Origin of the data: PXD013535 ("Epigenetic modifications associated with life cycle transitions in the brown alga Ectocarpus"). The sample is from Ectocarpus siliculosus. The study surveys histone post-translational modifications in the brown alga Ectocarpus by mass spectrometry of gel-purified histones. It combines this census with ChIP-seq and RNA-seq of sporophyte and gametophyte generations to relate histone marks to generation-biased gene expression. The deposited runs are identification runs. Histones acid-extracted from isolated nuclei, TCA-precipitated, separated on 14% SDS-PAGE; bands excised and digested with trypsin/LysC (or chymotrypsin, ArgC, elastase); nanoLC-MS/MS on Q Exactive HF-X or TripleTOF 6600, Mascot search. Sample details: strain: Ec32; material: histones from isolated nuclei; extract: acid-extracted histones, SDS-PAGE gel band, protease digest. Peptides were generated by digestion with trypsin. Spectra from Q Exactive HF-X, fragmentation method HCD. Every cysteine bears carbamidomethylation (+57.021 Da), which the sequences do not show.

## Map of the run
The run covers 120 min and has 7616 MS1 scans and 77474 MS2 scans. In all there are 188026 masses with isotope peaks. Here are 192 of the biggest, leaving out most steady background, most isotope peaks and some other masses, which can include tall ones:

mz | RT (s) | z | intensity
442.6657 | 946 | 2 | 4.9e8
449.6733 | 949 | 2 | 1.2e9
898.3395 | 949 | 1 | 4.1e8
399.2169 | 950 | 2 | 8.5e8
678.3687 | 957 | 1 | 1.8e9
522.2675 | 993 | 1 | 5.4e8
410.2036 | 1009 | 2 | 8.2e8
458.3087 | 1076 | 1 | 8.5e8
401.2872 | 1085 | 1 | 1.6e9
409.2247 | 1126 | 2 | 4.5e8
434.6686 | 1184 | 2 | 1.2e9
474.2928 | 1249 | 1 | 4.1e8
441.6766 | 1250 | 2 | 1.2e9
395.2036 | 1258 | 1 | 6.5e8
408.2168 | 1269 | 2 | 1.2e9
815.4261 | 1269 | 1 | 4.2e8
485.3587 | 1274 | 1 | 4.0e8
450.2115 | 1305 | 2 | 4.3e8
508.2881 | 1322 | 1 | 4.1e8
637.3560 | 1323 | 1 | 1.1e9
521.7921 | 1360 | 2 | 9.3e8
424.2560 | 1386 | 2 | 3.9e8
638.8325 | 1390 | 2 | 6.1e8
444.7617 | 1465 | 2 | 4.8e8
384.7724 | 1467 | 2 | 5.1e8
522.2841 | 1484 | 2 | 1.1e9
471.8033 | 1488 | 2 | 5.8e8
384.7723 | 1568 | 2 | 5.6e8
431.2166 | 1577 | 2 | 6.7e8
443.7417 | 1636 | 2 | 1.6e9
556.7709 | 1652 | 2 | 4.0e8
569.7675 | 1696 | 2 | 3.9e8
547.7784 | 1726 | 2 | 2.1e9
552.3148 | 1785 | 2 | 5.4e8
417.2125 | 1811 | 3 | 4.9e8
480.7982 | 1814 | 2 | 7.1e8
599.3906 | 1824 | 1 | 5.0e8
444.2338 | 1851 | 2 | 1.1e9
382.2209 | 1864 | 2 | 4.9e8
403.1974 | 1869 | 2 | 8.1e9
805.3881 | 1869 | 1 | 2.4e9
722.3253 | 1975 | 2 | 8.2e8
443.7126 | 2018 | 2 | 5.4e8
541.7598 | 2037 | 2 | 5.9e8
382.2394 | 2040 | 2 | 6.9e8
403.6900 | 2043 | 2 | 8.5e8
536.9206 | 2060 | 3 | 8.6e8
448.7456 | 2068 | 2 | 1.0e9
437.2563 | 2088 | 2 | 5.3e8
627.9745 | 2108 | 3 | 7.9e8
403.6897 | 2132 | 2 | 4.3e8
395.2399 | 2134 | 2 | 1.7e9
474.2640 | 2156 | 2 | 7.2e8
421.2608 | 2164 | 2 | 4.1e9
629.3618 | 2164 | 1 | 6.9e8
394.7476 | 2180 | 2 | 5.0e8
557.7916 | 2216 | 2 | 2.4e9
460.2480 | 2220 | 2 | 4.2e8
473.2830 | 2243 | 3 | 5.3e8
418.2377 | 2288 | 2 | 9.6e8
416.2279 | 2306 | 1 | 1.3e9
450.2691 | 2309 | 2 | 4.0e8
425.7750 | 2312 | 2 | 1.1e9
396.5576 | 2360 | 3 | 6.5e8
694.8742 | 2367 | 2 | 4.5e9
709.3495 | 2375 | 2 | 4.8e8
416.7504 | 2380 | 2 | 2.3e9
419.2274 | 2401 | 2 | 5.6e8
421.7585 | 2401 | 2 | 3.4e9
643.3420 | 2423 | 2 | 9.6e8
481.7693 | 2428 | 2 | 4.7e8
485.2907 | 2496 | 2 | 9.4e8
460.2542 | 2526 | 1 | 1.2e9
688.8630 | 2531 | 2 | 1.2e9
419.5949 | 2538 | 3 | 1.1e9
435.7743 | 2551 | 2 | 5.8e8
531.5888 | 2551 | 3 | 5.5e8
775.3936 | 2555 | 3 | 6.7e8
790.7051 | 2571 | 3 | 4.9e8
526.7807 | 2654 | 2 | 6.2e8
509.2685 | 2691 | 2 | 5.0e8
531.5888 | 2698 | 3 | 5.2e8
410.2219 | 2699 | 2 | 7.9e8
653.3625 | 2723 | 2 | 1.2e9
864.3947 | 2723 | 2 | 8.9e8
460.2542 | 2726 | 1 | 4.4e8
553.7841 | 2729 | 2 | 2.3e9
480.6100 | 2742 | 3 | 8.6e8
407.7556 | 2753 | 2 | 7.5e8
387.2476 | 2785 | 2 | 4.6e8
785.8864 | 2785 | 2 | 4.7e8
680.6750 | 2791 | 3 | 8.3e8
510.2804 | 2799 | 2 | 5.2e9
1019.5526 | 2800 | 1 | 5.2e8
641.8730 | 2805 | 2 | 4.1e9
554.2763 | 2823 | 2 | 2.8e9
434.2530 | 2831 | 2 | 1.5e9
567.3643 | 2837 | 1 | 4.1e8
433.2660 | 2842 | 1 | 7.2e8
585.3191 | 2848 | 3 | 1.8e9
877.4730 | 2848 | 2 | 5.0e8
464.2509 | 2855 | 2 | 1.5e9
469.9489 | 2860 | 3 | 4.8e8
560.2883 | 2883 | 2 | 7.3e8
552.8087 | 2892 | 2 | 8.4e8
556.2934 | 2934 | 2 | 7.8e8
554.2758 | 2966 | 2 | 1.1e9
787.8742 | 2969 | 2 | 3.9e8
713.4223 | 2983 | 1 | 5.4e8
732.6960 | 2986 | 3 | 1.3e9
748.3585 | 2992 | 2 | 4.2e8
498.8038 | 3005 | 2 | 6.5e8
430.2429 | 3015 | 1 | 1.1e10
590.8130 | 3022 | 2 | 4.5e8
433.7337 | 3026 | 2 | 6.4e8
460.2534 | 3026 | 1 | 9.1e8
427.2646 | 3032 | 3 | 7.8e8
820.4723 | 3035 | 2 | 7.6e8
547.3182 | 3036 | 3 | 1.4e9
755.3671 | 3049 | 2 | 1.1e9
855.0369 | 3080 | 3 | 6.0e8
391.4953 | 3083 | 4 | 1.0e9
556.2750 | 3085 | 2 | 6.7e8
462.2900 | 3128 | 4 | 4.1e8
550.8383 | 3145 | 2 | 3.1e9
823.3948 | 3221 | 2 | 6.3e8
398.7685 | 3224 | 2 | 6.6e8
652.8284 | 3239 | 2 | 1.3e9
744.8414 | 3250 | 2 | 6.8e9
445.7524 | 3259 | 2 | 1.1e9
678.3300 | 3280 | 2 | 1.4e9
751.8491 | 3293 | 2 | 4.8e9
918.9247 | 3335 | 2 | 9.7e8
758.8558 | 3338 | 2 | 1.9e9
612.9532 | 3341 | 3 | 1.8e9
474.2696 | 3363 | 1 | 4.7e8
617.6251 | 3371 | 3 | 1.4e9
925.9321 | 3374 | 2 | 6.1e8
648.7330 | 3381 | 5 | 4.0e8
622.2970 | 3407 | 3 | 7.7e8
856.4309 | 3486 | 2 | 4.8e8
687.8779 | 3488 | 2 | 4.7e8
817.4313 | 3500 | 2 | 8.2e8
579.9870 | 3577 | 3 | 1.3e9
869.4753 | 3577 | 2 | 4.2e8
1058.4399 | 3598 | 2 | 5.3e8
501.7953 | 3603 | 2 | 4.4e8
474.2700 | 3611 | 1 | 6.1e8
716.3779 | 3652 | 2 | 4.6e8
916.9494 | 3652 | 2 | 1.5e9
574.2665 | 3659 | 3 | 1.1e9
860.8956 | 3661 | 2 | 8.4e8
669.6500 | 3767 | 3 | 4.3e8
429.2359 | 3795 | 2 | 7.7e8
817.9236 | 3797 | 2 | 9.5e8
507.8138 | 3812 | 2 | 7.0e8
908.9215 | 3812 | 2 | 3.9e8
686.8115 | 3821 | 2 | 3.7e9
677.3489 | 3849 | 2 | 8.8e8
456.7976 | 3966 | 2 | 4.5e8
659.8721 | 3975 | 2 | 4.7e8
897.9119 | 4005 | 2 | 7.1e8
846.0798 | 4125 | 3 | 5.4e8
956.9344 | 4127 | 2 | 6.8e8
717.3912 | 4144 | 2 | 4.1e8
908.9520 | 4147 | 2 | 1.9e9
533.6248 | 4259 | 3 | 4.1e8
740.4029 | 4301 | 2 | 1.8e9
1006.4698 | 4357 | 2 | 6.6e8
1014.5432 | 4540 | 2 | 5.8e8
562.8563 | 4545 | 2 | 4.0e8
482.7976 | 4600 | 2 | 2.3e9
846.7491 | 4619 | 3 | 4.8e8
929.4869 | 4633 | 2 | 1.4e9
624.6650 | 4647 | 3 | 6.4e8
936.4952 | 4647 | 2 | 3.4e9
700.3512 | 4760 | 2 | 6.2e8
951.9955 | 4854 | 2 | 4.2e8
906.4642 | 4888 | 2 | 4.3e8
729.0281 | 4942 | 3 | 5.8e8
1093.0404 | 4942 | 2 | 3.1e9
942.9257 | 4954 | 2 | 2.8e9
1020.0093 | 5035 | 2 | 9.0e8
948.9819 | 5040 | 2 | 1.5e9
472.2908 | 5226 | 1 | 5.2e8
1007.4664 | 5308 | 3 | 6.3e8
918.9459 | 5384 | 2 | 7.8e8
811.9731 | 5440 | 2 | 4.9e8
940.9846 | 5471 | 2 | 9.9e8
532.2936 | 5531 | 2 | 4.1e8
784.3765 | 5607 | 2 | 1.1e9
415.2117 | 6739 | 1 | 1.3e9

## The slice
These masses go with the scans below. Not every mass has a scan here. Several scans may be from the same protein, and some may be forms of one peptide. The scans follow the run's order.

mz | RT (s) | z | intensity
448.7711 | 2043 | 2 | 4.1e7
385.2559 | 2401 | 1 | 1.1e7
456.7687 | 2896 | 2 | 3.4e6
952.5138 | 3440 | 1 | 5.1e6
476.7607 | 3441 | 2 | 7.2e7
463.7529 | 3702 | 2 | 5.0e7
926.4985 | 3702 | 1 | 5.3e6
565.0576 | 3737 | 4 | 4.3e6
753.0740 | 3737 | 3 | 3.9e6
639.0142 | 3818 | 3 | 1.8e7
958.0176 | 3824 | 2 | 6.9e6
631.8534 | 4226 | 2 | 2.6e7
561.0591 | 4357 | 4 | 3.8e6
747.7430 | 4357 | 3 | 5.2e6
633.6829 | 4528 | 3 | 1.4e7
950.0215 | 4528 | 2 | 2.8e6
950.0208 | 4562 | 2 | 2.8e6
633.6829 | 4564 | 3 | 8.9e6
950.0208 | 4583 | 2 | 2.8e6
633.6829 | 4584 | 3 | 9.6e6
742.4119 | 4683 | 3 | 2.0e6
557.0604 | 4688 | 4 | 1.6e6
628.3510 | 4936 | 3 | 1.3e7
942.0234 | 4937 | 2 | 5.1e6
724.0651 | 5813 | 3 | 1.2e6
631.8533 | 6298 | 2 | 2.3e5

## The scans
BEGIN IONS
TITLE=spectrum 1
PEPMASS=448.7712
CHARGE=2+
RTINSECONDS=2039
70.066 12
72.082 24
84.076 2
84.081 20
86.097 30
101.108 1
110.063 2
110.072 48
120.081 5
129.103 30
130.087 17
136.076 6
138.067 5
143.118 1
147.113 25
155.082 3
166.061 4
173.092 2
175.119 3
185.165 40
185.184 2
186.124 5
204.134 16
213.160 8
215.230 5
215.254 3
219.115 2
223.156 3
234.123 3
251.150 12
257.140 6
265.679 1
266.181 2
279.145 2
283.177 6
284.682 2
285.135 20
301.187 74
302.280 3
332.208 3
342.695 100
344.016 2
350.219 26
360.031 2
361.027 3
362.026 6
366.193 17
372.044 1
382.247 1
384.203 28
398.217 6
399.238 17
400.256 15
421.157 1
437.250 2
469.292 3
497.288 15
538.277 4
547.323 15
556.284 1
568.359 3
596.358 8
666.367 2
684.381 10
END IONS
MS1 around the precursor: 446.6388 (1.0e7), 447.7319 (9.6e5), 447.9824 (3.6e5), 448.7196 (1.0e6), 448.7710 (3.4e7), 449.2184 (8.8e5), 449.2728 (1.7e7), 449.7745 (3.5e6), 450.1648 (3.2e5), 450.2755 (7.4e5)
Putative peptide: VLHFVPGK
Probability: 0.99
Peak annotations:
70.066  immonium P
72.082  immonium V
84.081  immonium K-NH3
86.097  immonium L/I
101.108  immonium K
110.072  immonium H
120.081  immonium F
129.103  y1-H2O+
130.087  y1-NH3+
147.113  y1+
155.082  int(PG)
185.165  a2+
186.124  y2-H2O+
204.134  y2+
213.160  b2+
223.156  int(LH-CO)
251.150  int(LH)
257.140  int(HF-CO)
283.177  y3-H2O+
285.135  int(HF)
301.187  y3+
332.208  b3-H2O+
342.695  y6++
350.219  b3+
382.247  y4-H2O+
384.203  int(HFV)
398.217  int(LHF)
399.238  y7++
400.256  y4+
469.292  a4+
497.288  b4+
547.323  y5+
568.359  a5+
596.358  b5+
684.381  y6+

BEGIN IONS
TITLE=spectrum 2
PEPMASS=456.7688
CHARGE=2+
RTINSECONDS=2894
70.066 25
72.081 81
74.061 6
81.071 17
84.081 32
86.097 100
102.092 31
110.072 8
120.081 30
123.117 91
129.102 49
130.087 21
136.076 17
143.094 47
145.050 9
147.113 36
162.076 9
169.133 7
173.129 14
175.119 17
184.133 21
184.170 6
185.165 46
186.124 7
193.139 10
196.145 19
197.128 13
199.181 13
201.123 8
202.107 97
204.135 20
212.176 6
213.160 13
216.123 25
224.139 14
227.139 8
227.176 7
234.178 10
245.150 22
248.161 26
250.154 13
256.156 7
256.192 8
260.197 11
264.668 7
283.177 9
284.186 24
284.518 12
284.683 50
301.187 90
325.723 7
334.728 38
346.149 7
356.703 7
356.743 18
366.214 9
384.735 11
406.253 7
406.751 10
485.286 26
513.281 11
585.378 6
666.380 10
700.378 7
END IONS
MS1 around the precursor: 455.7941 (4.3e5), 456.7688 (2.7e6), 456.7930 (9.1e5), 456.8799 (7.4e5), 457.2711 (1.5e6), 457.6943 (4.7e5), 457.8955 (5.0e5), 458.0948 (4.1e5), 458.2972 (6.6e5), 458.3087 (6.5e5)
Relative to scan 1, this peptide measures about 16.00 Da heavier. The peaks in common include scan 1's b2+, y1+, y2+ and y3+. Moved by the same mass: scan 1's b3+ to 366.214, b4+ to 513.281, y6+ to 700.378.
Putative peptide: VLH[+15.9949]FVPGK
Probability: 0.90
Peak annotations:
70.066  immonium P
72.081  immonium V
84.081  immonium K-NH3
86.097  immonium L/I
110.072  immonium H
120.081  immonium F
129.102  y1-H2O+
130.087  y1-NH3+
147.113  y1+
185.165  a2+
186.124  y2-H2O+
204.135  y2+
213.160  b2+
283.177  y3-H2O+
301.187  y3+
366.214  b3+
485.286  a4+
513.281  b4+
700.378  y6+

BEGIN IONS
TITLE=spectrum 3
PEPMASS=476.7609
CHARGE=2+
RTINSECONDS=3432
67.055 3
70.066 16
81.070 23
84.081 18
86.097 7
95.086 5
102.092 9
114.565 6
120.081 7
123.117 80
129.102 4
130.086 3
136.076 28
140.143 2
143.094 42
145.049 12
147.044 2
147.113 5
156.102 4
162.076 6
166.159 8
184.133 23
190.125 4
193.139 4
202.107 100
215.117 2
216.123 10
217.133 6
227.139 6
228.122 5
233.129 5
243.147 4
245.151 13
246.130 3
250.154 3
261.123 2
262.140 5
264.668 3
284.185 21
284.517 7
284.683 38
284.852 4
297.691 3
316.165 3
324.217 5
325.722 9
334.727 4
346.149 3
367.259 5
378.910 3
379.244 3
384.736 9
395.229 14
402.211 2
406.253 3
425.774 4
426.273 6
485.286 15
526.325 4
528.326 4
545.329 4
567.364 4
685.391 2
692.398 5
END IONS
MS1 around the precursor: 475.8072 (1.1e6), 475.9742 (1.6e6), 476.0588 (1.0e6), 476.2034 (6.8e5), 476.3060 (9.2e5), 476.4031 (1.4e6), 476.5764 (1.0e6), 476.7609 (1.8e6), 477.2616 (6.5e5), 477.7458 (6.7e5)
Putative peptide: YPFALVDK
Probability: 0.99
Peak annotations:
70.066  immonium P
84.081  immonium K-NH3
86.097  immonium L/I
120.081  immonium F
129.102  y1-H2O+
130.086  y1-NH3+
136.076  immonium Y
147.113  y1+
233.129  a2+
261.123  b2+
262.140  y2+
395.229  y7++
545.329  y5+
692.398  y6+

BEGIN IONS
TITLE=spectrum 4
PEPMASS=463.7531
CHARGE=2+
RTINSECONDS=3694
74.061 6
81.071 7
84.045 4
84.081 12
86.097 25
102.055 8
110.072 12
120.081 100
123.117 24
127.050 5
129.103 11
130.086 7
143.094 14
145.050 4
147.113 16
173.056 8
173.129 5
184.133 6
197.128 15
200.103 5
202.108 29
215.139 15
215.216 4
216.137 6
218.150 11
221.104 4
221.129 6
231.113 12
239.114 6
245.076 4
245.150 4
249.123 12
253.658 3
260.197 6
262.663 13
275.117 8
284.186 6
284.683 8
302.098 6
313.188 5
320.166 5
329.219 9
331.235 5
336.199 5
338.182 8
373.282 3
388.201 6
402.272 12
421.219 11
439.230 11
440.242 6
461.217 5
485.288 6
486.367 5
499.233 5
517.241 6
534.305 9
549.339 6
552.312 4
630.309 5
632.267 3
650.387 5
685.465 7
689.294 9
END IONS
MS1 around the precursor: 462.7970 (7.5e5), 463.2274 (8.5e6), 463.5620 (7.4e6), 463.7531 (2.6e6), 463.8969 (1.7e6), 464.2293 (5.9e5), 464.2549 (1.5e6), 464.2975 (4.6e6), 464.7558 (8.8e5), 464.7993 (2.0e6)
Putative peptide: EFTFALAK
Probability: 0.99
Peak annotations:
74.061  immonium T
84.045  immonium E-H2O
84.081  immonium K-NH3
86.097  immonium L/I
102.055  a1+
120.081  immonium F
129.103  y1-H2O+
130.086  y1-NH3+
147.113  y1+
218.150  y2+
249.123  a2+
331.235  y3+
402.272  y4+
549.339  y5+
650.387  y6+

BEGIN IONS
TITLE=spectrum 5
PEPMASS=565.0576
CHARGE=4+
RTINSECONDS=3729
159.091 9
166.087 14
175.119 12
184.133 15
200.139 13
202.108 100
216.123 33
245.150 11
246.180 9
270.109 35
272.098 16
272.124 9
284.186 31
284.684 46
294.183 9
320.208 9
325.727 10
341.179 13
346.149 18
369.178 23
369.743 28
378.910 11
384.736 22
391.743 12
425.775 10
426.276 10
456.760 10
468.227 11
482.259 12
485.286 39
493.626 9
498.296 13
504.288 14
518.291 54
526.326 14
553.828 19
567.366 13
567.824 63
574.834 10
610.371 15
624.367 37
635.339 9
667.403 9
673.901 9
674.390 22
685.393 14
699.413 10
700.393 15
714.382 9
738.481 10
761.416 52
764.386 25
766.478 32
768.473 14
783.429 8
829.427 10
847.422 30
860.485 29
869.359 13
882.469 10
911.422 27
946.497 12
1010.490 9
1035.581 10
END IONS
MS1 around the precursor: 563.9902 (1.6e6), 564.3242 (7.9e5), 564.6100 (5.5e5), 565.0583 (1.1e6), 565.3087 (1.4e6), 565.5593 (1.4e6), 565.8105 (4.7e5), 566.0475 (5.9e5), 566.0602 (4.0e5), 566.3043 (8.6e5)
Putative peptide: WRKPVVPGDVLVM[+15.9949]EM[+15.9949]ELVK
Probability: 0.99
Peak annotations:
159.091  immonium W
246.180  y2+
270.109  int(PGD)
272.124  int(GDV)
369.178  int(VPGD)
482.259  int(PGDVL)
518.291  b9++
567.824  b10++
624.367  b11++
635.339  y5+
667.403  b5+
673.901  b12++
738.481  a6+
764.386  y6+
766.478  b6+
847.422  y7-CH4SO+
911.422  y7+
946.497  y8-CH4SO+
1010.490  y8+
1035.581  b9+

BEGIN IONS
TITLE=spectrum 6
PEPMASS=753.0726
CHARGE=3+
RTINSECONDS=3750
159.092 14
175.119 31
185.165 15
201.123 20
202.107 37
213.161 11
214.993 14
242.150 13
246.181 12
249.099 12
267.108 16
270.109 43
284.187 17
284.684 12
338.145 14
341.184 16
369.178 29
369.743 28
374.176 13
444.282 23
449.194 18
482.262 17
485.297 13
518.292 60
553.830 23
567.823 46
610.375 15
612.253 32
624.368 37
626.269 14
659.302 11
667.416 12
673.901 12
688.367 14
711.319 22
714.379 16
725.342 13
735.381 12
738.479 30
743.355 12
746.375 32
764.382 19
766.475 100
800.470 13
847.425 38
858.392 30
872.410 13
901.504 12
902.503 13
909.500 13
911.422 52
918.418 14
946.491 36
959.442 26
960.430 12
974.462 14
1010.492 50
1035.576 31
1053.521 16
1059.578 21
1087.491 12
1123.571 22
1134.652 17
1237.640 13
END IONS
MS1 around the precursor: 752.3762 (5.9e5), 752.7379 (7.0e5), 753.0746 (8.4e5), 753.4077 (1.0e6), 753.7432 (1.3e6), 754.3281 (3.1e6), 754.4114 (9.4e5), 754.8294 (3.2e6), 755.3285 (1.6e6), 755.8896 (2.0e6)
Same neutral mass as scan 5, at another charge and at about the same time. The peaks in common include that scan's b9++, b10++, b11++, b12++, y2+, y6+, y7+ and y8+.
Putative peptide: WRKPVVPGDVLVM[+15.9949]EM[+15.9949]ELVK
Probability: 0.90
Peak annotations:
159.092  immonium W
246.181  y2+
270.109  int(PGD)
369.178  int(VPGD)
482.262  int(PGDVL)
518.292  b9++
567.823  b10++
624.368  b11++
673.901  b12++
714.379  y13-CH4SO++
738.479  a6+
746.375  y13++
764.382  y6+
766.475  b6+
847.425  y7-CH4SO+
911.422  y7+
946.491  y8-CH4SO+
1010.492  y8+
1035.576  b9+
1059.578  y9-CH4SO+
1123.571  y9+
1134.652  b10+

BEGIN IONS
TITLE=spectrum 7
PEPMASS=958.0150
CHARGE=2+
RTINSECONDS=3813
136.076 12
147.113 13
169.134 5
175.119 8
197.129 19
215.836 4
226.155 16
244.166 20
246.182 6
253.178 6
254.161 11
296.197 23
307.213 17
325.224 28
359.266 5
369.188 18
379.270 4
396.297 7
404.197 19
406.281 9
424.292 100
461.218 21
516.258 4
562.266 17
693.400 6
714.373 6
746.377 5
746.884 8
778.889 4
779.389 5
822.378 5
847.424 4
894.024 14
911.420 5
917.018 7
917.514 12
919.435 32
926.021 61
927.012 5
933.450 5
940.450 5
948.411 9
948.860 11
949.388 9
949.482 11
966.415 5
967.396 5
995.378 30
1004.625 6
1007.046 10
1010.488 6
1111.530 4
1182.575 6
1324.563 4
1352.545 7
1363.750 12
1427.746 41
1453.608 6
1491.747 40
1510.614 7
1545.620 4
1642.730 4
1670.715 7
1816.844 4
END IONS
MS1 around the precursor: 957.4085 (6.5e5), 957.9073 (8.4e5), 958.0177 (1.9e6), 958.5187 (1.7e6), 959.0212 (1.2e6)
Relative to scan 6, the neutral mass is about 342.18 Da lighter. Recurring here: scan 6's y2+, y7+, y8+ and y13++. Moved by the same mass: scan 6's b6+ to 424.292 (b4+ here), b9+ to 693.400 (b7+ here).
Putative peptide: KPVVPGDVLVM[+15.9949]EM[+15.9949]ELVK
Probability: 0.99
Peak annotations:
147.113  y1+
226.155  b2+
246.182  y2+
296.197  int(PVV)
307.213  b3-H2O+
325.224  b3+
359.266  y3+
396.297  a4+
406.281  b4-H2O+
424.292  b4+
693.400  b7+
714.373  b13++
746.377  y13++
746.884  y13++ M+1
778.889  b14++
779.389  b14++ M+1
847.424  y7-CH4SO+
911.420  y7+
926.021  p-CH4SO++
1010.488  y8+
1427.746  y13-CH4SO+
1491.747  y13+

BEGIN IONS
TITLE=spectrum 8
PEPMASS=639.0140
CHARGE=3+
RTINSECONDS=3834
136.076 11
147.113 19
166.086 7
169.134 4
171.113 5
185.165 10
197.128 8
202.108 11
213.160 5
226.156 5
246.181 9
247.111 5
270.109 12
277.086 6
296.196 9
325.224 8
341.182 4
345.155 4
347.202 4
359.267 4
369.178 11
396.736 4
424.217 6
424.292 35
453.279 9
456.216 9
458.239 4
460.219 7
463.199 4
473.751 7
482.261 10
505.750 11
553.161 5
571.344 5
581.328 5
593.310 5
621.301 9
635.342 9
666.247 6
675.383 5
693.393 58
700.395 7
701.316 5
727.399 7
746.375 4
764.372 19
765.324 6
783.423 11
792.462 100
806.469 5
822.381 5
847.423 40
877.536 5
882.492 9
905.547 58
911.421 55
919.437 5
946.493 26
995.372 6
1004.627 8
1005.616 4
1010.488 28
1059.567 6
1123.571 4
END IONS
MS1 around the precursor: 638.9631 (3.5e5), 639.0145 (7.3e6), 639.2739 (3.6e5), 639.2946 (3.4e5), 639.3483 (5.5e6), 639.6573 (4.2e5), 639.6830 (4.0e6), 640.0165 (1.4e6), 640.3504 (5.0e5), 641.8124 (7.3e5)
Same neutral mass as scan 7, at another charge and at about the same time. Recurring here: scan 7's b4+, b7+, y1+, y2+, y3+, y7+, y8+ and y13++.
Putative peptide: KPVVPGDVLVM[+15.9949]EM[+15.9949]ELVK
Probability: 0.99
Peak annotations:
147.113  y1+
169.134  int(PV-CO)
185.165  int(VL-CO)
197.128  int(PV)
213.160  int(VL)
226.156  b2+
246.181  y2+
247.111  int(VM[+15.9949])
270.109  int(PGD)
277.086  int(M[+15.9949]E)
296.196  int(PVV)
325.224  b3+
347.202  b7++
359.267  y3+
369.178  int(VPGD)
396.736  b8++
424.217  y7-CH4SO++
424.292  b4+
453.279  b9++
456.216  y7++
473.751  y8-CH4SO++
482.261  int(PGDVL)
505.750  y8++
553.161  int(M[+15.9949]EM[+15.9949]E)
571.344  y5-CH4SO+
581.328  int(PGDVLV)
635.342  y5+
675.383  b7-H2O+
693.393  b7+
746.375  y13++
792.462  b8+
847.423  y7-CH4SO+
905.547  b9+
911.421  y7+
946.493  y8-CH4SO+
1004.627  b10+
1010.488  y8+
1123.571  y9+

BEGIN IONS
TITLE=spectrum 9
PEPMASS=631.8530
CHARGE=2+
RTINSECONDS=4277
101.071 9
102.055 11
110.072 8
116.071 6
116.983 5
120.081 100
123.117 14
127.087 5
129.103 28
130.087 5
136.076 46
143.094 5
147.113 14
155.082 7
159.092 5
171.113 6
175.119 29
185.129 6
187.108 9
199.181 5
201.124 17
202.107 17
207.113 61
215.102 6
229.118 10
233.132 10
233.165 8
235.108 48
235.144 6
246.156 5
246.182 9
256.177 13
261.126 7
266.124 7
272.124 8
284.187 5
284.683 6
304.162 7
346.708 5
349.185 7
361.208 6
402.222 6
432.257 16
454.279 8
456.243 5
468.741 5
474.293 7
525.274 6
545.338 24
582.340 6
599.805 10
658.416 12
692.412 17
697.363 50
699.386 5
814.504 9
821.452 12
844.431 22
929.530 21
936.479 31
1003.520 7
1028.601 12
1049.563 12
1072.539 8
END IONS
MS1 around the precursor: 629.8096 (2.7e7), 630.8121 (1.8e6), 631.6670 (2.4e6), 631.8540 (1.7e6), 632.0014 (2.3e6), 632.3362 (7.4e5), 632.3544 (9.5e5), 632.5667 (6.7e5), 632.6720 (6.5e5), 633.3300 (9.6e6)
Putative peptide: AYVDGVLALDVK
Probability: 0.99
Peak annotations:
129.103  y1-H2O+
130.087  y1-NH3+
136.076  immonium Y
147.113  y1+
207.113  a2+
235.108  b2+
246.182  y2+
272.124  int(VDG)
361.208  y3+
474.293  y4+
658.416  y6+
814.504  y8+
929.530  y9+
1028.601  y10+

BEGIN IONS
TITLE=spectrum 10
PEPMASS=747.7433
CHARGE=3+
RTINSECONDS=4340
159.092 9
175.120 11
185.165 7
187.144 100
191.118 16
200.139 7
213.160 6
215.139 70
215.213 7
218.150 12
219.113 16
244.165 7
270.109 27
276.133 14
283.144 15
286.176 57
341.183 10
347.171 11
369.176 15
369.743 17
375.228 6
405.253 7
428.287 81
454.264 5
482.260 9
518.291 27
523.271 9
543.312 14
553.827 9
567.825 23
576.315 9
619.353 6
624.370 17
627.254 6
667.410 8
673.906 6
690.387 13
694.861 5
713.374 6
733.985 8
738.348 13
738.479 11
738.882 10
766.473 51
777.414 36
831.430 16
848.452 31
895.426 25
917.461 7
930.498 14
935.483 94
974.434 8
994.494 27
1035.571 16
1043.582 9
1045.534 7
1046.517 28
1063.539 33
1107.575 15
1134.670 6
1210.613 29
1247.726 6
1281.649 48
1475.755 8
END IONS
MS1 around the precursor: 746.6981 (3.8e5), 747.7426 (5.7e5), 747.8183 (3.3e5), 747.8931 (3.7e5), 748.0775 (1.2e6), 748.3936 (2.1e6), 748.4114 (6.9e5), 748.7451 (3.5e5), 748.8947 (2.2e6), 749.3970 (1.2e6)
Against scan 6, this peptide measures about 15.99 Da lighter. Recurring here: that scan's b6+, b9+, b9++, b10++, b11++ and b12++. Shifted by that mass: scan 6's y7+ to 895.426, y8+ to 994.494, y9+ to 1107.575.
Putative peptide: WRKPVVPGDVLVM[+15.9949]EMELVK
Probability: 0.80
Alternative assignments: WRKPVVPGDVLVMEM[+15.9949]ELVK (0.10)
Too few site-determining ions to place the modification firmly.
Peak annotations (top candidate):
159.092  immonium W
270.109  int(PGD)
369.176  int(VPGD)
375.228  b6-NH3++
454.264  b3-NH3+
482.260  int(PGDVL)
518.291  b9++
567.825  b10++
619.353  y5+
624.370  b11++
667.410  b5+
673.906  b12++
738.479  a6+
766.473  b6+
831.430  y7-CH4SO+
895.426  y7+
930.498  y8-CH4SO+
994.494  y8+
1035.571  b9+
1043.582  y9-CH4SO+
1107.575  y9+
1247.726  b11+
1475.755  y13+
Likely interfering peptide: TIAFQSASFDPLAK (2+), giving b2+ 215.139, y2+ 218.150, b3+ 286.176, y4+ 428.287, y5+ 543.312, y6+ 690.387, y7+ 777.414, y8+ 848.452, y9+ 935.483, y10+ 1063.539, y11+ 1210.613, y12+ 1281.649

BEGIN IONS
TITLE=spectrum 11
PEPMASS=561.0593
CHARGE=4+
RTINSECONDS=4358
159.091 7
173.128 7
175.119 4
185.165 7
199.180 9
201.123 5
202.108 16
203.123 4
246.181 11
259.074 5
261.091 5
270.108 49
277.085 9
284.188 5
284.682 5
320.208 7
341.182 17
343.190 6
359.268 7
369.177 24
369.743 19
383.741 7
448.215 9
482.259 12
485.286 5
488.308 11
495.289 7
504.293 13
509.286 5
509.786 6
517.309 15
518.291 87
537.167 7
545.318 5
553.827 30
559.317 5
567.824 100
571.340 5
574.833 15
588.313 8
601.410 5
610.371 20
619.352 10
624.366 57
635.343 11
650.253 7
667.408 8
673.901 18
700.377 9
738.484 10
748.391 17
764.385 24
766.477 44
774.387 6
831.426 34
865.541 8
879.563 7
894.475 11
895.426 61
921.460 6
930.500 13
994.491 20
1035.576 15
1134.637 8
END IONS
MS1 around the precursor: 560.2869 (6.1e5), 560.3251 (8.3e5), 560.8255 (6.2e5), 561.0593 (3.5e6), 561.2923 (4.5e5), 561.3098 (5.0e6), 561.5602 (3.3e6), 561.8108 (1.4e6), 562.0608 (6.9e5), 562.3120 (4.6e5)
Compared with scan 6, the neutral mass is about 15.99 Da lighter. The peaks in common include scan 6's b9+, b9++, b10+, b10++, b11++, b12++, y2+ and y6+. Shifted by that mass: scan 6's y7+ to 895.426, y8+ to 994.491.
Putative peptide: WRKPVVPGDVLVMEM[+15.9949]ELVK
Probability: 0.75
Alternative assignments: WRKPVVPGDVLVM[+15.9949]EMELVK (0.25)
Too few site-determining ions to place the modification firmly.
Peak annotations (top candidate):
159.091  immonium W
246.181  y2+
259.074  int(EM[+15.9949]-H2O)
261.091  int(ME)
270.108  int(PGD)
277.085  int(EM[+15.9949])
343.190  b2+
359.268  y3+
369.177  int(VPGD)
383.741  b6++
448.215  y7++
482.259  int(PGDVL)
488.308  y4+
509.286  b9-H2O++
509.786  b9-H2O++ M+1
518.291  b9++
537.167  int(MEM[+15.9949]E)
559.317  b10-NH3++
567.824  b10++
624.366  b11++
635.343  y5+
667.408  b5+
673.901  b12++
764.385  y6+
766.477  b6+
831.426  y7-CH4SO+
895.426  y7+
930.500  y8-CH4SO+
994.491  y8+
1035.576  b9+
1134.637  b10+

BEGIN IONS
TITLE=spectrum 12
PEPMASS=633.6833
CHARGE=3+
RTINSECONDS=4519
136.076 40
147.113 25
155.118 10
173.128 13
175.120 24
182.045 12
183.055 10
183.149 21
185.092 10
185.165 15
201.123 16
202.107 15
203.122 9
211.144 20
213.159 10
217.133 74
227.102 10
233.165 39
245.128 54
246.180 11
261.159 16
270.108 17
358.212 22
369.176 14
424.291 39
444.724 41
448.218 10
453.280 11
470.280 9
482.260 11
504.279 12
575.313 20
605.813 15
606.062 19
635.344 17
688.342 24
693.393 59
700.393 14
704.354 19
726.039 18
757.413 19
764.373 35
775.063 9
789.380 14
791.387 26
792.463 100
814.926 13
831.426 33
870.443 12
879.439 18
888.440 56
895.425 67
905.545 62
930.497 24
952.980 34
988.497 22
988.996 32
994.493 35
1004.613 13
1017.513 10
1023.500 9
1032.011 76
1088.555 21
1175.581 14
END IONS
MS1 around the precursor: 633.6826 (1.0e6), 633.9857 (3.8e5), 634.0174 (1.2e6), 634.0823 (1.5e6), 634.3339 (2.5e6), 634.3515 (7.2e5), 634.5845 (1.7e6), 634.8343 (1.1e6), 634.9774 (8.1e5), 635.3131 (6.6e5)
Compared with scan 7, the neutral mass is about 15.99 Da lighter. The peaks in common include that scan's b4+, b7+, y1+ and y2+. Moved by the same mass: scan 7's y7+ to 895.425, y8+ to 994.493.
Putative peptide: KPVVPGDVLVMEM[+15.9949]ELVK
Probability: 0.99
Peak annotations:
147.113  y1+
246.180  y2+
270.108  int(PGD)
369.176  int(VPGD)
424.291  b4+
448.218  y7++
453.280  b9++
482.260  int(PGDVL)
635.344  y5+
693.393  b7+
792.463  b8+
831.426  y7-CH4SO+
895.425  y7+
905.545  b9+
930.497  y8-CH4SO+
994.493  y8+
1004.613  b10+
Likely interfering peptide: LPFLSAFEDRPPFKPSEALSER (4+), giving y1+ 175.120, b2+ 211.144, b3+ 358.212, y4+ 504.279, y5+ 575.313, y6+ 704.354, y7+ 791.387, y8+ 888.440

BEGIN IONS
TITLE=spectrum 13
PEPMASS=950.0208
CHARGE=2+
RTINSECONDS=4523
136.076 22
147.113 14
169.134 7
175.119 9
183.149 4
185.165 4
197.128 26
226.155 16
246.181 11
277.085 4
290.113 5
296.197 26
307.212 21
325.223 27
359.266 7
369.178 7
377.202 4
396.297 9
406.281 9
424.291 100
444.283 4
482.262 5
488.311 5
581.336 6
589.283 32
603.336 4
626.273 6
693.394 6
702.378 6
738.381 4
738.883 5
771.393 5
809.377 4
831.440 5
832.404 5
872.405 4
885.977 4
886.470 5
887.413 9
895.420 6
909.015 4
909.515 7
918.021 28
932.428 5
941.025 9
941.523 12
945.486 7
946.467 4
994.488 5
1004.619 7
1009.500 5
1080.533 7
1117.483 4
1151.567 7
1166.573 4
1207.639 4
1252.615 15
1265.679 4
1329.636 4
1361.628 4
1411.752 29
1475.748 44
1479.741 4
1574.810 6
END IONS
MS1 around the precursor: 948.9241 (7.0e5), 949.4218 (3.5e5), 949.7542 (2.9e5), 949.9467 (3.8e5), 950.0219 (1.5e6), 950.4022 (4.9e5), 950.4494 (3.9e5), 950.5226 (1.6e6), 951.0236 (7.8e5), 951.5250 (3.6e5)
Same neutral mass as scan 12, at another charge and at about the same time. A modification may sit on another residue here, which would move the fragments between the two sites. Recurring here: scan 12's b4+, b7+, b10+, y1+, y2+, y7+ and y8+.
Putative peptide: KPVVPGDVLVM[+15.9949]EMELVK
Probability: 0.65
Alternative assignments: KPVVPGDVLVMEM[+15.9949]ELVK (0.35)
Too few site-determining ions to place the modification firmly.
Peak annotations (top candidate):
147.113  y1+
169.134  int(PV-CO)
197.128  int(PV)
226.155  b2+
246.181  y2+
277.085  int(M[+15.9949]E)
296.197  int(PVV)
307.212  b3-H2O+
325.223  b3+
359.266  y3+
369.178  int(VPGD)
396.297  a4+
406.281  b4-H2O+
424.291  b4+
482.262  int(PGDVL)
488.311  y4+
693.394  b7+
738.381  y13++
738.883  y13++ M+1
885.977  y16++
895.420  y7+
918.021  p-CH4SO++
941.025  p-H2O++
941.523  p-NH3++
994.488  y8+
1004.619  b10+
1411.752  b13+
1475.748  y13+
1574.810  y14+

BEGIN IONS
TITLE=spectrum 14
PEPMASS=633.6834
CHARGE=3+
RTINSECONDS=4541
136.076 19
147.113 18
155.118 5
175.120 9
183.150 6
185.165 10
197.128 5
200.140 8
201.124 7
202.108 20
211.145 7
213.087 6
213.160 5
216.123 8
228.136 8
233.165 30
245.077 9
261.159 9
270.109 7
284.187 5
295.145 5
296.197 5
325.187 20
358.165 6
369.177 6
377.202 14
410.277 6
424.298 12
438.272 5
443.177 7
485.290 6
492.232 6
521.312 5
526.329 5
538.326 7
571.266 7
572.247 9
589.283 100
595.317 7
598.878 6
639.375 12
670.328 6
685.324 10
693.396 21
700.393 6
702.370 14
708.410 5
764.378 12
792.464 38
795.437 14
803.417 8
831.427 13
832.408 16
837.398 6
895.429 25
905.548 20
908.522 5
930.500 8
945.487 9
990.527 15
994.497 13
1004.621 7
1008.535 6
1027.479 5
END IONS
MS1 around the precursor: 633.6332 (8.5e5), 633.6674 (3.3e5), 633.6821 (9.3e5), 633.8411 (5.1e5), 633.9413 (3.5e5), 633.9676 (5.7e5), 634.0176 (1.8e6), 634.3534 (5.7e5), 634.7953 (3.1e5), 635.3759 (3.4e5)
The same precursor as scan 12 and at about the same time. The peaks in common include that scan's b7+, b8+, b9+, b10+, y1+, y7+ and y8+.
Putative peptide: KPVVPGDVLVMEM[+15.9949]ELVK
Probability: 0.80
Alternative assignments: KPVVPGDVLVM[+15.9949]EMELVK (0.10)
Too few site-determining ions to place the modification firmly.
Peak annotations (top candidate):
147.113  y1+
270.109  int(PGD)
296.197  int(PVV)
369.177  int(VPGD)
595.317  y10-NH3++
693.396  b7+
700.393  y6-CH4SO+
792.464  b8+
831.427  y7-CH4SO+
895.429  y7+
905.548  b9+
930.500  y8-CH4SO+
994.497  y8+
1004.621  b10+

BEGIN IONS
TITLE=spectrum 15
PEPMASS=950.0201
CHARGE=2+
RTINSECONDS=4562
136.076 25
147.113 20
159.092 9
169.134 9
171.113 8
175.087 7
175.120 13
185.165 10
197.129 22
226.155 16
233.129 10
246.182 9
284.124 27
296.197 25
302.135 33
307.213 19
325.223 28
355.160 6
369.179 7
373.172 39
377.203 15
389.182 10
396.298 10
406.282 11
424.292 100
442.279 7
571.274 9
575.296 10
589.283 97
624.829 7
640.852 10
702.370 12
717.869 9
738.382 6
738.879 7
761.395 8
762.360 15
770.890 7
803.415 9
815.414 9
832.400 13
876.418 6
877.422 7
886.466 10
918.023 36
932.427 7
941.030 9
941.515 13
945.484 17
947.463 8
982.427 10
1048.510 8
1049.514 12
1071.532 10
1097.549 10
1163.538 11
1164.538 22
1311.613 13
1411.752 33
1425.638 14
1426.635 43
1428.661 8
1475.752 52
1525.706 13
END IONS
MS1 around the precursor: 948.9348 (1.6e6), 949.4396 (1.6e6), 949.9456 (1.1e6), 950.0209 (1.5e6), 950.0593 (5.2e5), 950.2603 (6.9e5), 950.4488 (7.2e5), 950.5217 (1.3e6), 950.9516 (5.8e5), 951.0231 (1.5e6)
The same neutral mass as scan 12, in a different charge state. A modification may sit on another residue here, which would move the fragments between the two sites. Shared peaks include scan 12's b4+, y1+ and y2+.
Putative peptide: KPVVPGDVLVM[+15.9949]EMELVK
Probability: 0.90
Alternative assignments: KPVVPGDVLVMEM[+15.9949]ELVK (0.10)
Too few site-determining ions to place the modification firmly.
Peak annotations (top candidate):
147.113  y1+
226.155  b2+
246.182  y2+
296.197  int(PVV)
307.213  b3-H2O+
325.223  b3+
369.179  int(VPGD)
396.298  a4+
406.282  b4-H2O+
424.292  b4+
640.852  b12++
738.382  y13++
738.879  y13++ M+1
770.890  b14++
877.422  y7-H2O+
918.023  p-CH4SO++
941.515  p-NH3++
1411.752  y13-CH4SO+
1475.752  y13+

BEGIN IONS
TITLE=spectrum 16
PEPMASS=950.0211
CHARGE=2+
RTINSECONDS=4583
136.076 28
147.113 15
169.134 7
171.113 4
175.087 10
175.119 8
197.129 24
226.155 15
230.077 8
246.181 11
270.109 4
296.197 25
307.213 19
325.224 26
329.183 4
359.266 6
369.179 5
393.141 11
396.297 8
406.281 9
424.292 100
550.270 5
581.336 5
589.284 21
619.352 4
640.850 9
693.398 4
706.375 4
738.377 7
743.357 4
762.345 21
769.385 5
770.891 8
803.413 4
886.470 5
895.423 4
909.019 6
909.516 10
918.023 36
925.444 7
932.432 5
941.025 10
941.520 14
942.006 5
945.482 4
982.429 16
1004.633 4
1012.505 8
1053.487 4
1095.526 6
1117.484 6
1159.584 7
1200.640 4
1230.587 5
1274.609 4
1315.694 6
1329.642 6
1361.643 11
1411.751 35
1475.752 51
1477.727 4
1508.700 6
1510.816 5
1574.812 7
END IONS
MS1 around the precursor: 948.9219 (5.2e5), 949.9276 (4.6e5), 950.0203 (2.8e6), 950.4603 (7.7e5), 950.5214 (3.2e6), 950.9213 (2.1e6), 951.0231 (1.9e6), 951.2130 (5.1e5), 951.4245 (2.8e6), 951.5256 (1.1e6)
The same neutral mass as scan 12, in a different charge state. A modification may sit on another residue here, which would move the fragments between the two sites. Recurring here: that scan's b4+, b7+, y1+, y2+ and y7+.
Putative peptide: KPVVPGDVLVM[+15.9949]EMELVK
Probability: 0.95
Peak annotations:
147.113  y1+
169.134  int(PV-CO)
197.129  int(PV)
226.155  b2+
246.181  y2+
270.109  int(PGD)
296.197  int(PVV)
307.213  b3-H2O+
325.224  b3+
359.266  y3+
369.179  int(VPGD)
396.297  a4+
406.281  b4-H2O+
424.292  b4+
619.352  y5+
640.850  b12++
693.398  b7+
706.375  b13++
738.377  y13++
770.891  b14++
895.423  y7+
918.023  p-CH4SO++
941.025  p-H2O++
941.520  p-H2O++ M+1
1411.751  y13-CH4SO+
1475.752  y13+
1510.816  y14-CH4SO+
1574.812  y14+

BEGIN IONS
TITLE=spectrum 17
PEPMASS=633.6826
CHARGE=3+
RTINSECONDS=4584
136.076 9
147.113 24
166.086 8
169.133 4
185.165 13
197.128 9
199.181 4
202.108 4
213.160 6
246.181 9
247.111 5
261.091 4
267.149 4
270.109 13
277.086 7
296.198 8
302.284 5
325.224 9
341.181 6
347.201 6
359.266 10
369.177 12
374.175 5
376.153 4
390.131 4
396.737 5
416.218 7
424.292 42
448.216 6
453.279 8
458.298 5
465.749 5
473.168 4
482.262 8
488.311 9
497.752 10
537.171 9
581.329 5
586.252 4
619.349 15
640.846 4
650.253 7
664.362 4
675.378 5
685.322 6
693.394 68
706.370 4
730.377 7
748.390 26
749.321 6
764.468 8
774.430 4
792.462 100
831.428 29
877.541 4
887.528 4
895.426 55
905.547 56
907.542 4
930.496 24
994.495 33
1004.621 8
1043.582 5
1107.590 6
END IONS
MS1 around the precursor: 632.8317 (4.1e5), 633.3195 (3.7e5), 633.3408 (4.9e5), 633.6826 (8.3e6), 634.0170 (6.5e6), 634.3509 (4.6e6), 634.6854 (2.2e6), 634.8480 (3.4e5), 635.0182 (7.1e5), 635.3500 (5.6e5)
Same neutral mass as scan 15, at another charge and at about the same time. Recurring here: that scan's b3+, b4+, b12++, y1+ and y2+.
Putative peptide: KPVVPGDVLVM[+15.9949]EMELVK
Probability: 0.99
Peak annotations:
147.113  y1+
169.133  int(PV-CO)
185.165  int(VL-CO)
197.128  int(PV)
213.160  int(VL)
246.181  y2+
247.111  int(VM[+15.9949])
261.091  int(EM)
270.109  int(PGD)
277.086  int(M[+15.9949]E)
296.198  int(PVV)
325.224  b3+
347.201  b7++
359.266  y3+
369.177  int(VPGD)
374.175  int(MEL)
376.153  int(VM[+15.9949]E)
390.131  int(EME)
396.737  b8++
416.218  y7-CH4SO++
424.292  b4+
448.216  y7++
453.279  b9++
465.749  y8-CH4SO++
482.262  int(PGDVL)
488.311  y4+
497.752  y8++
537.171  int(M[+15.9949]EME)
581.329  int(PGDVLV)
619.349  y5+
640.846  b12++
675.378  b7-H2O+
693.394  b7+
706.370  b13++
730.377  y6-H2O+
748.390  y6+
764.468  a8+
792.462  b8+
831.428  y7-CH4SO+
887.528  b9-H2O+
895.426  y7+
905.547  b9+
930.496  y8-CH4SO+
994.495  y8+
1004.621  b10+
1043.582  y9-CH4SO+
1107.590  y9+

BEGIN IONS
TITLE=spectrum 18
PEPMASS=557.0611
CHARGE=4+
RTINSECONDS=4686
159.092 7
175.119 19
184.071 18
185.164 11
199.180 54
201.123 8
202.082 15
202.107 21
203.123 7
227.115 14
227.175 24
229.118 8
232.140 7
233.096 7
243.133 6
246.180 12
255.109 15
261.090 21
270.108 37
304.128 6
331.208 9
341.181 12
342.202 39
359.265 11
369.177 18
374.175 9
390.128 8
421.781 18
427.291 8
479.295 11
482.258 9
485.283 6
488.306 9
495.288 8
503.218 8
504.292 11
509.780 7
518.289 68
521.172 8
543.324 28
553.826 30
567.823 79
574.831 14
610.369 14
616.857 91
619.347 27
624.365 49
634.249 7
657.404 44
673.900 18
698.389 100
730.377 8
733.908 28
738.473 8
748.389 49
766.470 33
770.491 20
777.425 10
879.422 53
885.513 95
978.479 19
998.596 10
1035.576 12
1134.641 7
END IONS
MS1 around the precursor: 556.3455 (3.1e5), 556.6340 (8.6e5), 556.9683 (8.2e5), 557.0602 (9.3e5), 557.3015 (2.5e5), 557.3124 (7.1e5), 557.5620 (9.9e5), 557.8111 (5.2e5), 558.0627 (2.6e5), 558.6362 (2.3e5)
Compared with scan 6, the neutral mass is about 31.98 Da lighter. The peaks in common include that scan's b6+, b9+, b9++, b10+, b10++, b11++, b12++ and y2+. Moved by the same mass, divided by the ion's charge: scan 6's y7+ to 879.422, y13++ to 730.377.
Putative peptide: WRKPVVPGDVLVMEMELVK
Probability: 0.99
Peak annotations:
159.092  immonium W
246.180  y2+
270.108  int(PGD)
342.202  int(ELV)
359.265  y3+
369.177  int(VPGD)
374.175  int(MEL)
482.258  int(PGDVL)
488.306  y4+
503.218  int(EMEL)
509.780  b9-NH3++
518.289  b9++
521.172  int(MEME)
567.823  b10++
619.347  y5+
624.365  b11++
673.900  b12++
730.377  y13++
738.473  a6+
748.389  y6+
766.470  b6+
879.422  y7+
1035.576  b9+
1134.641  b10+

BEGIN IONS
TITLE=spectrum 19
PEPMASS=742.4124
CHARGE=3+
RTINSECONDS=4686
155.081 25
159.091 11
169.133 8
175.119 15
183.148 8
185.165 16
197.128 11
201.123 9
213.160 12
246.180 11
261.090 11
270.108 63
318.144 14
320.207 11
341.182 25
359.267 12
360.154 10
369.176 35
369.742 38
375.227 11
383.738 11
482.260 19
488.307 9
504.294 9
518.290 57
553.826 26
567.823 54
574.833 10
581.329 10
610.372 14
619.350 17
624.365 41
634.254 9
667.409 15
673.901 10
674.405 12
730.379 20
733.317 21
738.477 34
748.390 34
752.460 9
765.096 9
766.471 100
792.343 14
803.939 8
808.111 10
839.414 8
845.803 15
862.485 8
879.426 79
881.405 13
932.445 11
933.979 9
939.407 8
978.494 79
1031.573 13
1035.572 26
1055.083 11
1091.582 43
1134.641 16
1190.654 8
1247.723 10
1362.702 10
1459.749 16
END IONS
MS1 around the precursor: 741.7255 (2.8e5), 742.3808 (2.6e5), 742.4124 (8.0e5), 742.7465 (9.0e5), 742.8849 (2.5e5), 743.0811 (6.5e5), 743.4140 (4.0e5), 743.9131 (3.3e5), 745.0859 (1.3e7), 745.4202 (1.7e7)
The same neutral mass as scan 18, in a different charge state and at about the same time. Shared peaks include that scan's b12++, y2+, y3+, y4+, y5+, y6+, y7+ and y13++.
Putative peptide: WRKPVVPGDVLVMEMELVK
Probability: 0.99
Peak annotations:
155.081  int(PG)
159.091  immonium W
169.133  int(PV-CO)
185.165  int(VL-CO)
197.128  int(PV)
213.160  int(VL)
246.180  y2+
261.090  int(ME)
270.108  int(PGD)
359.267  y3+
369.176  int(VPGD)
375.227  b6-NH3++
383.738  b6++
482.260  int(PGDVL)
488.307  y4+
518.290  b9++
567.823  b10++
581.329  int(PGDVLV)
619.350  y5+
624.365  b11++
667.409  b5+
673.901  b12++
674.405  b12++ M+1
730.379  y13++
738.477  a6+
748.390  y6+
766.471  b6+
803.939  b14++
879.426  y7+
933.979  b16++
978.494  y8+
1035.572  b9+
1091.582  y9+
1134.641  b10+
1190.654  y10+
1247.723  b11+
1362.702  y12+
1459.749  y13+

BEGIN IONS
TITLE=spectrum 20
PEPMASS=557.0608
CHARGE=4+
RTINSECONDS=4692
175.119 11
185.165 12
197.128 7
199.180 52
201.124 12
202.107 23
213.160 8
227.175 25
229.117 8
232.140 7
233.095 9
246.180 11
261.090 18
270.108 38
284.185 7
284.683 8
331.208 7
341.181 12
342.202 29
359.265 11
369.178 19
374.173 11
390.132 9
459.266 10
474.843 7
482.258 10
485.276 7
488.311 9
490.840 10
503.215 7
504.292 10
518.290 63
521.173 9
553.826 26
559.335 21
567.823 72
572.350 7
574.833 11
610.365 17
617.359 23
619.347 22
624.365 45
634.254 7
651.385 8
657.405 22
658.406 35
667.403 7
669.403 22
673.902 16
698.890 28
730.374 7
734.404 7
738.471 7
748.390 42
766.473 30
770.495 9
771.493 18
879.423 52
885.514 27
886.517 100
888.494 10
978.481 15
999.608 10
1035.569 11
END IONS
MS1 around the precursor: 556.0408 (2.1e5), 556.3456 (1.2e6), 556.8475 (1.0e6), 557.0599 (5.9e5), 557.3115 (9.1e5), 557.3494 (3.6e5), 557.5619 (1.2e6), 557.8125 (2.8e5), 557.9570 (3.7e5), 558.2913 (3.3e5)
Same precursor as scan 18 and at about the same time. Shared peaks include scan 18's b12++, y2+, y3+, y4+, y5+, y6+, y7+ and y13++.
Putative peptide: WRKPVVPGDVLVMEMELVK
Probability: 0.99
Peak annotations:
246.180  y2+
270.108  int(PGD)
342.202  int(ELV)
359.265  y3+
369.178  int(VPGD)
374.173  int(MEL)
390.132  int(EME)
482.258  int(PGDVL)
488.311  y4+
503.215  int(EMEL)
518.290  b9++
521.173  int(MEME)
567.823  b10++
619.347  y5+
624.365  b11++
667.403  b5+
673.902  b12++
730.374  y13++
738.471  a6+
748.390  y6+
766.473  b6+
879.423  y7+
1035.569  b9+

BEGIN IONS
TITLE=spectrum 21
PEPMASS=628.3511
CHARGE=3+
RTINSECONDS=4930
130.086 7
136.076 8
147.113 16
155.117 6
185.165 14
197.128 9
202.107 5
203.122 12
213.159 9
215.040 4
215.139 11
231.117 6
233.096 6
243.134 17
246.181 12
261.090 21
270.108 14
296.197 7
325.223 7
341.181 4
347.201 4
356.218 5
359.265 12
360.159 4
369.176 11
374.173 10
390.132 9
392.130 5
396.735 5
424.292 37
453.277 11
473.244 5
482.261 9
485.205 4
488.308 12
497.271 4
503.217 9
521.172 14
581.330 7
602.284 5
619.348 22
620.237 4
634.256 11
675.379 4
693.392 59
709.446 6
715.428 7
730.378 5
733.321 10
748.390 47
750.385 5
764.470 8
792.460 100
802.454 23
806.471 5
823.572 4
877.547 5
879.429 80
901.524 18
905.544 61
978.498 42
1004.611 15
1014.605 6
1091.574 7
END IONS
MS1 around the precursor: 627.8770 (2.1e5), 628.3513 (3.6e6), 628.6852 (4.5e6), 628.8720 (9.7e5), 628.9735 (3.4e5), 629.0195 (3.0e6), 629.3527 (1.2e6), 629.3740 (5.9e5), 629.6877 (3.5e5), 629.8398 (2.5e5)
Relative to scan 15, the neutral mass is about 15.99 Da lighter. Shared peaks include that scan's b3+, b4+, y1+ and y2+. Shifted by that mass, divided by the ion's charge: that scan's y13++ to 730.378.
Putative peptide: KPVVPGDVLVMEMELVK
Probability: 0.99
Peak annotations:
130.086  y1-NH3+
147.113  y1+
185.165  int(VL-CO)
197.128  int(PV)
203.122  int(VM-CO)
213.159  int(VL)
231.117  int(VM)
233.096  int(ME-CO)
246.181  y2+
261.090  int(ME)
270.108  int(PGD)
296.197  int(PVV)
325.223  b3+
347.201  b7++
359.265  y3+
360.159  int(VME)
369.176  int(VPGD)
374.173  int(MEL)
390.132  int(EME)
392.130  int(MEM)
396.735  b8++
424.292  b4+
453.277  b9++
473.244  int(LVME)
482.261  int(PGDVL)
488.308  y4+
503.217  int(EMEL)
521.172  int(MEME)
581.330  int(PGDVLV)
619.348  y5+
675.379  b7-H2O+
693.392  b7+
730.378  y13++
748.390  y6+
764.470  a8+
792.460  b8+
877.547  a9+
879.429  y7+
905.544  b9+
978.498  y8+
1004.611  b10+
1091.574  y9+
Likely interfering peptide: ELIVSGAWLIR (2+), giving b2+ 243.134, b3+ 356.218, y6+ 715.428, y7+ 802.454, y8+ 901.524, y9+ 1014.605

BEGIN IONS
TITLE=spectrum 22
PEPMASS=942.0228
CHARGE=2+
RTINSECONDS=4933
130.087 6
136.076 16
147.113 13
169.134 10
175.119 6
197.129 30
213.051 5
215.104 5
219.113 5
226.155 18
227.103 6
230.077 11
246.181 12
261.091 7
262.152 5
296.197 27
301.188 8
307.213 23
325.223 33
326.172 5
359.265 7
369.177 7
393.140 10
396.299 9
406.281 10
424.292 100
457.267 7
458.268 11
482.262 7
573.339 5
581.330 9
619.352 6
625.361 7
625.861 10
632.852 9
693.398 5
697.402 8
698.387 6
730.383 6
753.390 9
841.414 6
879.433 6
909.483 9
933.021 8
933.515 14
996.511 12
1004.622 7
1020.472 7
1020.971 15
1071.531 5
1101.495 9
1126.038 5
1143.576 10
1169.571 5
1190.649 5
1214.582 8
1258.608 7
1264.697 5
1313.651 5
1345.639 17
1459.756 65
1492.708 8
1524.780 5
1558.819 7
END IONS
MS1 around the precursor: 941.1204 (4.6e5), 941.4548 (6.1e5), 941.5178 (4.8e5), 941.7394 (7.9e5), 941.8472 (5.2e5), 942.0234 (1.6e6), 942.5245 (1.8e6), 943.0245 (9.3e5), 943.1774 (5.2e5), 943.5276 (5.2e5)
Same neutral mass as scan 21, in a different charge state and at about the same time. Recurring here: scan 21's b7+, b10+, y1+, y2+, y3+, y5+, y7+ and y13++.
Putative peptide: KPVVPGDVLVMEMELVK
Probability: 0.98
Peak annotations:
130.087  y1-NH3+
147.113  y1+
169.134  int(PV-CO)
197.129  int(PV)
215.104  int(DV)
226.155  b2+
246.181  y2+
261.091  int(ME)
296.197  int(PVV)
307.213  b3-H2O+
325.223  b3+
359.265  y3+
369.177  int(VPGD)
396.299  a4+
406.281  b4-H2O+
424.292  b4+
482.262  int(PGDVL)
581.330  int(PGDVLV)
619.352  y5+
632.852  b12++
693.398  b7+
730.383  y13++
879.433  y7+
933.021  p-H2O++
933.515  p-NH3++
1004.622  b10+
1190.649  y10+
1264.697  b12+
1459.756  y13+
1524.780  b14+
1558.819  y14+
Likely interfering peptide: NDYFSDFSGVYSQISR (2+), giving y1+ 175.119, b2+ 230.077, y2+ 262.152, b3+ 393.140, y6+ 753.390, y8+ 909.483, y9+ 996.511, y10+ 1143.576, y11+ 1258.608, y12+ 1345.639, y13+ 1492.708

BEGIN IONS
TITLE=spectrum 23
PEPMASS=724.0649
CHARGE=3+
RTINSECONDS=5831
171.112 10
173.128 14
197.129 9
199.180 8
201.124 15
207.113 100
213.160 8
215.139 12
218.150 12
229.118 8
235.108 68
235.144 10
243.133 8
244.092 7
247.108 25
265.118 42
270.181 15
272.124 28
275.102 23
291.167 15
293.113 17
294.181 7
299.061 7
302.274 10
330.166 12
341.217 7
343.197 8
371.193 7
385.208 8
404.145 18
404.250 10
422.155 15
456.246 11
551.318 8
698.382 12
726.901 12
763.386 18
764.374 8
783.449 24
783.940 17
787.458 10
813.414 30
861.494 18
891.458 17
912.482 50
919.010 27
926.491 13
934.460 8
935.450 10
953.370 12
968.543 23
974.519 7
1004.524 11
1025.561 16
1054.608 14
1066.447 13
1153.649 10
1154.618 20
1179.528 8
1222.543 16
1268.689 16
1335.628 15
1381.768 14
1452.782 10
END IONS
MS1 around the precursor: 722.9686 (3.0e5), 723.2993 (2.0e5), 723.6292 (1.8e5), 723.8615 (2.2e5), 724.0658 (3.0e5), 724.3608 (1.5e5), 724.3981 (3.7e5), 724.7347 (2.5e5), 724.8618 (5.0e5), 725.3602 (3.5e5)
Compared with scan 9, the neutral mass is about 907.48 Da heavier. Recurring here: scan 9's b2+. Moved by the same mass: that scan's y2+ to 1153.649 (y10+ here), y3+ to 1268.689 (y11+ here), y4+ to 1381.768 (y12+ here).
Putative peptide: AYVDGVLALDVKEFTFALAK
Probability: 0.99
Peak annotations:
201.124  y2-NH3+
207.113  a2+
218.150  y2+
235.108  b2+
270.181  int(GVL)
272.124  int(VDG)
341.217  int(GVLA)
343.197  int(DVK)
371.193  int(VDGV)
385.208  int(DGVL)
726.901  y13++
783.449  y14++
861.494  y16++
919.010  y17++
926.491  y8+
968.543  y18++
1153.649  y10+
1268.689  y11+
1381.768  y12+

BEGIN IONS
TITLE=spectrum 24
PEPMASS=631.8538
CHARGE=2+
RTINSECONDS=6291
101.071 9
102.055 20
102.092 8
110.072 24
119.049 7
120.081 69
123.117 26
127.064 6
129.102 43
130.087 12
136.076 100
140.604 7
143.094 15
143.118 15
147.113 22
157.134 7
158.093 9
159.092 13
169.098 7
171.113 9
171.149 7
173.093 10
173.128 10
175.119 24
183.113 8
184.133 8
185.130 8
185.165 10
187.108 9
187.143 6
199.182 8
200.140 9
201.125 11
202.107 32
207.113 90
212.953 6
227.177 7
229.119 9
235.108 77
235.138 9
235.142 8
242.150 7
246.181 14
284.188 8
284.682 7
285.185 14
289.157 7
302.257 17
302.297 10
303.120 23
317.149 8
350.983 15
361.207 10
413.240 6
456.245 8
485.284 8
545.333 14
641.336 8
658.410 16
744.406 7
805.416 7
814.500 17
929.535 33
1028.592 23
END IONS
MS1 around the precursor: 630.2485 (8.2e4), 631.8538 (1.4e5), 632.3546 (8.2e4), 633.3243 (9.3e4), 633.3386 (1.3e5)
The same precursor as scan 9, but 34 min later. The peaks in common include that scan's b2+, y1+, y2+, y3+, y6+, y8+, y9+ and y10+.
Putative peptide: AYVDGVLALDVK
Probability: 0.99
Peak annotations:
129.102  y1-H2O+
130.087  y1-NH3+
136.076  immonium Y
147.113  y1+
207.113  a2+
235.108  b2+
246.181  y2+
361.207  y3+
413.240  int(LALD)
545.333  y5+
658.410  y6+
814.500  y8+
929.535  y9+
1028.592  y10+

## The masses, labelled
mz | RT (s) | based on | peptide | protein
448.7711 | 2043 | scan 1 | VLHFVPGK | Beta-hydroxyacyl-ACP dehydratase (D7FWP0)
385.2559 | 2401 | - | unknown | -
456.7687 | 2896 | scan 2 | VLH[+15.9949]FVPGK | Beta-hydroxyacyl-ACP dehydratase (D7FWP0)
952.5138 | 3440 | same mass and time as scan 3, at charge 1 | YPFALVDK | Beta-hydroxyacyl-ACP dehydratase (D7FWP0)
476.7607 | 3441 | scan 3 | YPFALVDK | Beta-hydroxyacyl-ACP dehydratase (D7FWP0)
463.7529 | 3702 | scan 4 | EFTFALAK | Beta-hydroxyacyl-ACP dehydratase (D7FWP0)
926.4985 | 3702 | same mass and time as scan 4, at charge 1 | EFTFALAK | Beta-hydroxyacyl-ACP dehydratase (D7FWP0)
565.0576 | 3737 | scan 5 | WRKPVVPGDVLVM[+15.9949]EM[+15.9949]ELVK | Beta-hydroxyacyl-ACP dehydratase (D7FWP0)
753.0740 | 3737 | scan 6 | WRKPVVPGDVLVM[+15.9949]EM[+15.9949]ELVK | Beta-hydroxyacyl-ACP dehydratase (D7FWP0)
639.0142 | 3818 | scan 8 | KPVVPGDVLVM[+15.9949]EM[+15.9949]ELVK | Beta-hydroxyacyl-ACP dehydratase (D7FWP0)
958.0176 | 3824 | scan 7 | KPVVPGDVLVM[+15.9949]EM[+15.9949]ELVK | Beta-hydroxyacyl-ACP dehydratase (D7FWP0)
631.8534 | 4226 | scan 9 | AYVDGVLALDVK | Beta-hydroxyacyl-ACP dehydratase (D7FWP0)
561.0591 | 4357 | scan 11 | WRKPVVPGDVLVMEM[+15.9949]ELVK (site uncertain) | Beta-hydroxyacyl-ACP dehydratase (D7FWP0)
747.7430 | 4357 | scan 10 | WRKPVVPGDVLVM[+15.9949]EMELVK (site uncertain) | Beta-hydroxyacyl-ACP dehydratase (D7FWP0)
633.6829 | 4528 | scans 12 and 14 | KPVVPGDVLVMEM[+15.9949]ELVK | Beta-hydroxyacyl-ACP dehydratase (D7FWP0)
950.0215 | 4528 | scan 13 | KPVVPGDVLVM[+15.9949]EMELVK (site uncertain) | Beta-hydroxyacyl-ACP dehydratase (D7FWP0)
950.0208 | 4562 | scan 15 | KPVVPGDVLVM[+15.9949]EMELVK (site uncertain) | Beta-hydroxyacyl-ACP dehydratase (D7FWP0)
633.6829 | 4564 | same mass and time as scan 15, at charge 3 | KPVVPGDVLVM[+15.9949]EMELVK (site uncertain) | Beta-hydroxyacyl-ACP dehydratase (D7FWP0)
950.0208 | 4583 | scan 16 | KPVVPGDVLVM[+15.9949]EMELVK | Beta-hydroxyacyl-ACP dehydratase (D7FWP0)
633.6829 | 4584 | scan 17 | KPVVPGDVLVM[+15.9949]EMELVK | Beta-hydroxyacyl-ACP dehydratase (D7FWP0)
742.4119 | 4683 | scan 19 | WRKPVVPGDVLVMEMELVK | Beta-hydroxyacyl-ACP dehydratase (D7FWP0)
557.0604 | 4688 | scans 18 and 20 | WRKPVVPGDVLVMEMELVK | Beta-hydroxyacyl-ACP dehydratase (D7FWP0)
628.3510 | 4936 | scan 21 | KPVVPGDVLVMEMELVK | Beta-hydroxyacyl-ACP dehydratase (D7FWP0)
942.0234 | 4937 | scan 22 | KPVVPGDVLVMEMELVK | Beta-hydroxyacyl-ACP dehydratase (D7FWP0)
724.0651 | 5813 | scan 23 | AYVDGVLALDVKEFTFALAK | Beta-hydroxyacyl-ACP dehydratase (D7FWP0)
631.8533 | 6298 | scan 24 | AYVDGVLALDVK | Beta-hydroxyacyl-ACP dehydratase (D7FWP0)

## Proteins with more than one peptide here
- Scans 1, 2, 3, 4, 5, 6, 7, 8, 9, 10, 11, 12, 13, 14, 15, 16, 17, 18, 19, 20, 21, 22, 23 and 24: 7 peptides of Beta-hydroxyacyl-ACP dehydratase (Esi_0309_0028, D7FWP0). These scans cover residues 100-115, 179-197 and 211-230 of its 231 residues.